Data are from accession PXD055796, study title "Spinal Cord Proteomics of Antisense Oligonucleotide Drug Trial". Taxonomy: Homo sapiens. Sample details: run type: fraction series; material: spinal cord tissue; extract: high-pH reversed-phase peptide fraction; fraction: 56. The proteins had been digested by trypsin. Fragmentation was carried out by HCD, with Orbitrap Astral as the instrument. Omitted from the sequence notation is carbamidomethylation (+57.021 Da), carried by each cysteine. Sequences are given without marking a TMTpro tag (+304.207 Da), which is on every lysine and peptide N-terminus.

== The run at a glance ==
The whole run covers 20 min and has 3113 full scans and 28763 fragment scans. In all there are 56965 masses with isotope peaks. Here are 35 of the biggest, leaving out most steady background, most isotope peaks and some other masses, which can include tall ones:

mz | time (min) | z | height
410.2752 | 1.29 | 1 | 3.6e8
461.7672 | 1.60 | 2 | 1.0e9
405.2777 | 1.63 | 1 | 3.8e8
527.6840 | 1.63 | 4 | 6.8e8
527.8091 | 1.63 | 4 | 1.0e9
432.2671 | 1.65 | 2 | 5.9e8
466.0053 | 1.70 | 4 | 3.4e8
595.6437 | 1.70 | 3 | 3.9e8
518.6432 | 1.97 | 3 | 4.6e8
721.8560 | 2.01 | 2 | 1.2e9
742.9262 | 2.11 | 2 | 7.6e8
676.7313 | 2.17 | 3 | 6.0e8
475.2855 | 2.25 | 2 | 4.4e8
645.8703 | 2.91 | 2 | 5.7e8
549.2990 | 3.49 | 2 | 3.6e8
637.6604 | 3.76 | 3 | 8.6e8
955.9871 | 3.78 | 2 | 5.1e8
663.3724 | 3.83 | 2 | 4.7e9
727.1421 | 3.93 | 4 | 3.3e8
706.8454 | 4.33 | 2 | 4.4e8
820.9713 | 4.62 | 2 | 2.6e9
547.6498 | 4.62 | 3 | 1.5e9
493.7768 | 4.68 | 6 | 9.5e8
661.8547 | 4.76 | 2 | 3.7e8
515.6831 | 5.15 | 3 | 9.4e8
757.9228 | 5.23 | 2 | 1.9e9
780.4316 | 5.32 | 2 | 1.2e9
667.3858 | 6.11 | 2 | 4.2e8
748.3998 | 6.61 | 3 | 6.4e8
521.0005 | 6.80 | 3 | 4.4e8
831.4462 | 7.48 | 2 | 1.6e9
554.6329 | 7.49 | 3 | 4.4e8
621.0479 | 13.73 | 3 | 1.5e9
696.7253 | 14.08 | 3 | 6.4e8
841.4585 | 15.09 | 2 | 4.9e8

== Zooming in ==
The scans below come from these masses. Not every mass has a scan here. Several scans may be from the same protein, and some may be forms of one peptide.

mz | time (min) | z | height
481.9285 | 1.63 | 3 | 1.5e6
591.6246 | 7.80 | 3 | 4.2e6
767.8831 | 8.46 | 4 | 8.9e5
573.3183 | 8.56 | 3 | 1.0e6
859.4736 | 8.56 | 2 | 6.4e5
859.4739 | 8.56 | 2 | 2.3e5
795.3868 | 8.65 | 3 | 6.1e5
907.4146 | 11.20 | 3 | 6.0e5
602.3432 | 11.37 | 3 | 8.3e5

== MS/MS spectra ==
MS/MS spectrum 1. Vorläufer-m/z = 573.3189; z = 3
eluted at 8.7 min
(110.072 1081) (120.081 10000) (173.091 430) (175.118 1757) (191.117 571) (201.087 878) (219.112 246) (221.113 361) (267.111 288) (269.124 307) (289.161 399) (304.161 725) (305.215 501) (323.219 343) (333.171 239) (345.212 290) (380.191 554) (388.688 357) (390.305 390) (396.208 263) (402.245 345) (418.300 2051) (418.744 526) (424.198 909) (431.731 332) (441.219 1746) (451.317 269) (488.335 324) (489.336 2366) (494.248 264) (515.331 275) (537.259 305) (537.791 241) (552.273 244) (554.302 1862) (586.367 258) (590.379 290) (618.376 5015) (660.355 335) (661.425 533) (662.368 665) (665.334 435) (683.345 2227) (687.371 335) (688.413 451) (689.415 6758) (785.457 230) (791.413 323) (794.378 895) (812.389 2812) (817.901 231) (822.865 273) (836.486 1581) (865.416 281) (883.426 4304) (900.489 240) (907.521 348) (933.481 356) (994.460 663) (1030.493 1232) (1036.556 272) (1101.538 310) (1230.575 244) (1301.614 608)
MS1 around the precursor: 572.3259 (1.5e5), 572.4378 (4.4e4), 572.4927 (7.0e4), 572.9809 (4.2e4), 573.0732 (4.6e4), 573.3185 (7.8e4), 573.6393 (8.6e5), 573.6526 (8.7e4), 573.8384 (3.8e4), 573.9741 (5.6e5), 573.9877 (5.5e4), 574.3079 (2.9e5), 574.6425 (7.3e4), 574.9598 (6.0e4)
ID: LEDEAAAQALIGGR [very likely]
Protein: Protein disulfide-isomerase A2 (PDIA2, Q13087)
Identified fragments: 175.118 (y1), 289.161 (y3), 305.215 (tag ion), 390.305 (a1), 402.245 (y4), 418.300 (b1), 515.331 (y5), 586.367 (y6), 662.368 (b3), 785.457 (y8), 791.413 (b4), 933.481 (b6)

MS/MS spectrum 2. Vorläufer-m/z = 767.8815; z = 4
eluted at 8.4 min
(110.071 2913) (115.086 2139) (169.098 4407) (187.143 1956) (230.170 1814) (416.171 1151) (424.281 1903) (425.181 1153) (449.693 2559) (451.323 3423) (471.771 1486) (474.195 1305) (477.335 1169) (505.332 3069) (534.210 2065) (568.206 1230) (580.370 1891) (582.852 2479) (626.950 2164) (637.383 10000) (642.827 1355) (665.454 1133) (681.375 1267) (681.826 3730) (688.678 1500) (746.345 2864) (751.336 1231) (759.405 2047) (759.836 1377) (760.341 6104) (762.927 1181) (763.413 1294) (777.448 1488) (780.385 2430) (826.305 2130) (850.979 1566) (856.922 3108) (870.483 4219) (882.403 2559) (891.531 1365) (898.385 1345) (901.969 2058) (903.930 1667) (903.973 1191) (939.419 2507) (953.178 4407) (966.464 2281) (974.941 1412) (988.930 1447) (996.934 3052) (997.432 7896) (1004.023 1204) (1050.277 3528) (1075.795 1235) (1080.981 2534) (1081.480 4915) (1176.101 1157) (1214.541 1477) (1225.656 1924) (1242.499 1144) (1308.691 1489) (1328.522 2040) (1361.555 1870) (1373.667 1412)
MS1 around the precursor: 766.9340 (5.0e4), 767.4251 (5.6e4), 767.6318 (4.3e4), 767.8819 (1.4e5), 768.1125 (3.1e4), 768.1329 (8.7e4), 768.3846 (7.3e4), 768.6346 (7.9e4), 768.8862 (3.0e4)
ID: TVCDWETGHEPFN[+0.9840]DPALRGEK with an M+1 precursor [likely] / TVCDWETGHEPFNDPALRGEK with an M+2 precursor [long shot]
Deamidation and a 13C precursor both add about 1 Da.
Protein: Cytoplasmic FMR1-interacting protein 1 (CYFIP1, Q7L576)
Identified fragments (top candidate): 110.071 (immonium H), 425.181 (int(ETGH)), 451.323 (y1), 474.195 (int(WETG)), 477.335 (a2), 505.332 (b2), 580.370 (y2), 637.383 (y3), 751.336 (b10-H2O++), 760.341 (b10++), 780.385 (b4), 882.403 (b12++), 966.464 (b5), 988.930 (b14-NH3++), 997.432 (b14++), 1081.480 (b16++)

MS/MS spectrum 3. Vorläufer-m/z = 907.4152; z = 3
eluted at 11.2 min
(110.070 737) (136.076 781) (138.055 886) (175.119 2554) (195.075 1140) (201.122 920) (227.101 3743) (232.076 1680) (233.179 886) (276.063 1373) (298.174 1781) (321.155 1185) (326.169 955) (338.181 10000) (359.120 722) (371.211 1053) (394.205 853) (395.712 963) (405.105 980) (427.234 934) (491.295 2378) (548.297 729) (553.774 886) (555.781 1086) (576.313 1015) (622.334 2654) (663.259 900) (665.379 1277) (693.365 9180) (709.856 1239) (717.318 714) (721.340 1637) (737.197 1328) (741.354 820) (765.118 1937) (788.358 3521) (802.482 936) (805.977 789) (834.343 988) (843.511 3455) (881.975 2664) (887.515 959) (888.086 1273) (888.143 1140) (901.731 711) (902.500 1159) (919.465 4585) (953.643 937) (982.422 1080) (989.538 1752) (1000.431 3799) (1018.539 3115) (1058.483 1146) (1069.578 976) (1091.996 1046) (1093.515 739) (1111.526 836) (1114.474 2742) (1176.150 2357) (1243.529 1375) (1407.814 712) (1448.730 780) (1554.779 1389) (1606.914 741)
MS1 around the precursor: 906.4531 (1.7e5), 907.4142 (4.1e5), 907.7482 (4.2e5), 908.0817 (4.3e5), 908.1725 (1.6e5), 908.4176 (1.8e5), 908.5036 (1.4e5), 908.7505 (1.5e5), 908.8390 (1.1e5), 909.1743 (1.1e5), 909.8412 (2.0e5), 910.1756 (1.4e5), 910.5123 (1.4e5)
ID: WMAPEVIACDENPDATYDYR [near certain]
Protein: Misshapen-like kinase 1 (MINK1, Q8N4C8) (or a close relative)
Identified fragments: 136.076 (immonium Y), 175.119 (y1), 227.101 (int(PE)), 232.076 (int(AC)), 276.063 (int(CD)), 321.155 (y2-NH3), 326.169 (int(PEV)), 338.181 (y2), 359.120 (int(DEN)), 405.105 (int(CDE)), 491.295 (b1), 622.334 (b2), 663.259 (int(PDATYD)), 665.379 (a3), 693.365 (b3), 717.318 (y5), 788.358 (y6), 901.731 (precursor-NH3+++), 919.465 (b5), 982.422 (y8-H2O), 1000.431 (y8), 1018.539 (b6), 1114.474 (y9), 1243.529 (y10)

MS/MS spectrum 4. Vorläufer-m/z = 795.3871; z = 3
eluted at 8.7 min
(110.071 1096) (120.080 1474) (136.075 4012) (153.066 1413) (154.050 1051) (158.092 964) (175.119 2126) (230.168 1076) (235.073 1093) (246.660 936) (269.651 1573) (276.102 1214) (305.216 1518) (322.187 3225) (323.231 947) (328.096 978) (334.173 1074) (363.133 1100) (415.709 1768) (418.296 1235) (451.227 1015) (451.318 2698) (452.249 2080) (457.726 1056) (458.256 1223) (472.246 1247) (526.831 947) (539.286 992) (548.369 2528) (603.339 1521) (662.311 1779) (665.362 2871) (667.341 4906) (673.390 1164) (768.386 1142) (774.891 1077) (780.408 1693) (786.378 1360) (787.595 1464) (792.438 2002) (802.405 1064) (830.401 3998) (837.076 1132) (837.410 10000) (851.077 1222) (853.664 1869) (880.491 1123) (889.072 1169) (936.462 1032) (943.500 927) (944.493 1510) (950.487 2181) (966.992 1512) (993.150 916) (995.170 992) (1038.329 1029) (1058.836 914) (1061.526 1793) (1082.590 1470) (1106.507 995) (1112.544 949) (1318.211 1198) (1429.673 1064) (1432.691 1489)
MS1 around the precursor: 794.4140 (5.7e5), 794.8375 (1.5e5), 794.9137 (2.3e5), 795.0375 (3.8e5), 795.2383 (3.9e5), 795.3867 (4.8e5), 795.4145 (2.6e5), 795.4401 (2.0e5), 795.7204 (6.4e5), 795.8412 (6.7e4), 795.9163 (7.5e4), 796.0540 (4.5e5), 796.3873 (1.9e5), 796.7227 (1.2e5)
ID: M[+15.9949]SQYLESM[+15.9949]QIGDTIEFR [near certain]
Protein: NADH-cytochrome b5 reductase 3 (CYB5R3, P00387)
Identified fragments: 120.080 (immonium F), 136.075 (immonium Y), 158.092 (y1-NH3), 175.119 (y1), 235.073 (int(SM[+15.9949])), 276.102 (int(M[+15.9949]Q)), 305.216 (tag ion), 322.187 (y2), 363.133 (int(SM[+15.9949]Q)), 451.227 (y3), 452.249 (b1), 539.286 (b2), 603.339 (b3-CH4SO), 665.362 (y5), 667.341 (b3), 802.405 (a4), 830.401 (b4), 837.410 (y7), 950.487 (y8), 1061.526 (y9-NH3)

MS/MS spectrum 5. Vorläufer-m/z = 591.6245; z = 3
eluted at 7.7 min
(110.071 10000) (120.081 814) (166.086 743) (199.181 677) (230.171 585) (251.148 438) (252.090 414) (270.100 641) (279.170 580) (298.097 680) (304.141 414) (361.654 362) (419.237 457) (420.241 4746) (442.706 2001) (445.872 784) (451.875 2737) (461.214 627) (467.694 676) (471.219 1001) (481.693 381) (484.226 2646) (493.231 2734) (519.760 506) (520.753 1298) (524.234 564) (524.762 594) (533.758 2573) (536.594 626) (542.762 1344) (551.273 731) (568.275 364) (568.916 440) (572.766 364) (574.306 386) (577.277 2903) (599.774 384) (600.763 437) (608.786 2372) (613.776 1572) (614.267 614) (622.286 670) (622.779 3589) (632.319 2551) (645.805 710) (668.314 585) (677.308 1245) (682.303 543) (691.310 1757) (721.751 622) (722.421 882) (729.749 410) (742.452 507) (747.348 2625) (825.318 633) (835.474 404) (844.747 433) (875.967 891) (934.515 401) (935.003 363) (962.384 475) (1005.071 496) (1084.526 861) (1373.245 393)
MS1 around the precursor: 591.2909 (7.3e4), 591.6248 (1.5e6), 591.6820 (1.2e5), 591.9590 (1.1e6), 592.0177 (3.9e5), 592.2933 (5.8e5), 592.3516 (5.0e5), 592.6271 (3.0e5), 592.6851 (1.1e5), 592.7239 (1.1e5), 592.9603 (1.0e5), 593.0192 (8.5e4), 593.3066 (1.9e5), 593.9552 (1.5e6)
ID: DPDDHTVCHLLF [near certain]
Protein: NADH-cytochrome b5 reductase 3 (CYB5R3, P00387)
Identified fragments: 110.071 (immonium H), 120.081 (immonium F), 166.086 (y1), 251.148 (int(HL)), 270.100 (int(CH-CO)), 279.170 (y2), 298.097 (int(CH)), 420.241 (b1), 442.706 (b5++), 484.226 (b6-H2O++), 493.231 (b6++), 533.758 (b7-H2O++), 542.762 (b7++), 613.776 (b8-H2O++), 622.779 (b8++), 632.319 (b3), 668.314 (y11-H2O++), 682.303 (b9-H2O++), 691.310 (b9++), 747.348 (b4), 1084.526 (b7)

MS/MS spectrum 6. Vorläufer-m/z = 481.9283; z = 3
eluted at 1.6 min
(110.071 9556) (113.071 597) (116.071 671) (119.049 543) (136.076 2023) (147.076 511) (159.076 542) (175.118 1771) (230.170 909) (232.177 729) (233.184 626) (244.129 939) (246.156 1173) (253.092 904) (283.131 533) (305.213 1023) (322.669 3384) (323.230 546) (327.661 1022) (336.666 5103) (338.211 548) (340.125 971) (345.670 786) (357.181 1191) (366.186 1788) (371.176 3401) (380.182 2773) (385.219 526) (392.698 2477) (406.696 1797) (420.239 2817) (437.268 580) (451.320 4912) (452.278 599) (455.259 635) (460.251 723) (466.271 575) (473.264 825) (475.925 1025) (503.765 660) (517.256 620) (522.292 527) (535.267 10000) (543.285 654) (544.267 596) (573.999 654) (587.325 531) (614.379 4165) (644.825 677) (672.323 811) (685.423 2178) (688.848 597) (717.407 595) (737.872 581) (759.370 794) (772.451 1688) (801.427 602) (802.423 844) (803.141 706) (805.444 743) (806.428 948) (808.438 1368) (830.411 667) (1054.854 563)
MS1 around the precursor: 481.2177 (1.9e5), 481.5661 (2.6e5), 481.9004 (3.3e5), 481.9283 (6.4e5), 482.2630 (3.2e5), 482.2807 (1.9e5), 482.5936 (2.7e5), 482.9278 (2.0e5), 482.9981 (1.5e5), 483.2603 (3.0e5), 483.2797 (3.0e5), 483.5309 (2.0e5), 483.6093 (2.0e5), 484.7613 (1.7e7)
ID: N[+0.9840]DHSAYK [near certain]
Protein: Cytoplasmic FMR1-interacting protein 1 (CYFIP1, Q7L576) (or a close relative)
Identified fragments: 110.071 (immonium H), 136.076 (immonium Y), 159.076 (int(SA)), 253.092 (int(DH)), 305.213 (tag ion), 327.661 (b3-H2O++), 336.666 (b3++), 340.125 (int(DHS)), 371.176 (b4-H2O++), 380.182 (b4++), 406.696 (b5-H2O++), 420.239 (b1), 451.320 (y1), 455.259 (y5++), 475.925 (precursor-H2O+++), 503.765 (y6-H2O++), 517.256 (b2-H2O), 535.267 (b2), 614.379 (y2), 672.323 (b3), 685.423 (y3), 759.370 (b4), 772.451 (y4)

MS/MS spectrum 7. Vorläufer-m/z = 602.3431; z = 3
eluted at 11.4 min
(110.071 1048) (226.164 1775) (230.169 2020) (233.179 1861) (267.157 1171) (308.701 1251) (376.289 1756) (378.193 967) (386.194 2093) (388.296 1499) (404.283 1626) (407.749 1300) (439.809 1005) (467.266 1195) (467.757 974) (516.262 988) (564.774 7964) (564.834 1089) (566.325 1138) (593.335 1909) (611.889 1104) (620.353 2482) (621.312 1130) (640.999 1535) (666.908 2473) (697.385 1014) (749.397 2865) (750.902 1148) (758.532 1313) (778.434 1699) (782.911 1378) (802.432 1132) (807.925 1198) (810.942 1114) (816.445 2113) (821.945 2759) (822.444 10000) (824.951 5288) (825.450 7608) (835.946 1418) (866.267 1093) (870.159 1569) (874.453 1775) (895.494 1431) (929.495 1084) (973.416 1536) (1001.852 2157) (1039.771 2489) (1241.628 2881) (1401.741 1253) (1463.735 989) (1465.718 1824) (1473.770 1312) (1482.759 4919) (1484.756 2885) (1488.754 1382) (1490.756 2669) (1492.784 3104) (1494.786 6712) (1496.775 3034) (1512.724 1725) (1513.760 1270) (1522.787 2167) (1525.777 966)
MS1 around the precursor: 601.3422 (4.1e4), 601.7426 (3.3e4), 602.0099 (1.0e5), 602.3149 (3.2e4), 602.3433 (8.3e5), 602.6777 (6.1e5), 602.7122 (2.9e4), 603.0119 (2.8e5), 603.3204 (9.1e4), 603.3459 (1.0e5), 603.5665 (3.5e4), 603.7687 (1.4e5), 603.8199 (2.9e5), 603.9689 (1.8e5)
ID: VSEEIEDIIK with a sodium ion in place of a proton (+21.982 Da); the site is not settled [long shot]
Protein: Gamma-glutamylcyclotransferase (GGCT, O75223), if the peptide is right
Identified fragments: 226.164 (y1++), 376.289 (a1), 404.283 (b1), 407.749 (y4++), 593.335 (y7++), 620.353 (b3), 749.397 (b4), 1241.628 (b8), 1401.741 (y9)

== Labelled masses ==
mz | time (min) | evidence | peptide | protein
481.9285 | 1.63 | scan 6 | N[+0.9840]DHSAYK | CYFIP1 (or a close relative)
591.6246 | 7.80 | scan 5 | DPDDHTVCHLLF | CYB5R3
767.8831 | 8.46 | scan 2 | TVCDWETGHEPFN[+0.9840]DPALRGEK with an M+1 precursor (uncertain) | CYFIP1
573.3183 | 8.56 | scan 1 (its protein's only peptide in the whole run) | LEDEAAAQALIGGR | PDIA2 (rests on one peptide)
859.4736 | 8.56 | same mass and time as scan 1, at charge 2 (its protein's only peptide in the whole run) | LEDEAAAQALIGGR | PDIA2 (rests on one peptide)
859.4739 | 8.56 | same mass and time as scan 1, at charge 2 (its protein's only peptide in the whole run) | LEDEAAAQALIGGR | PDIA2 (rests on one peptide)
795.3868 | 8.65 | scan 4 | M[+15.9949]SQYLESM[+15.9949]QIGDTIEFR | CYB5R3
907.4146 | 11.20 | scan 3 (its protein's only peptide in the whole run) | WMAPEVIACDENPDATYDYR | MINK1 (or a close relative) (rests on one peptide)
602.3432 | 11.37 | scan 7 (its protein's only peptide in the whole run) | VSEEIEDIIK, carrying a sodium ion in place of a proton (+21.982 Da) at an undetermined site (only a guess) | GGCT, if the peptide is right (rests on one peptide)

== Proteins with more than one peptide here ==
- Scans 2 and 6: 2 peptides of Cytoplasmic FMR1-interacting protein 1 (CYFIP1, Q7L576). These scans cover residues 183-189 and 517-537 of its 1253 residues. 1 of the peptides could also come from a close relative.
- Scans 4 and 5: 2 peptides of NADH-cytochrome b5 reductase 3 (CYB5R3, P00387). These scans cover residues 127-143 and 197-208 of its 301 residues.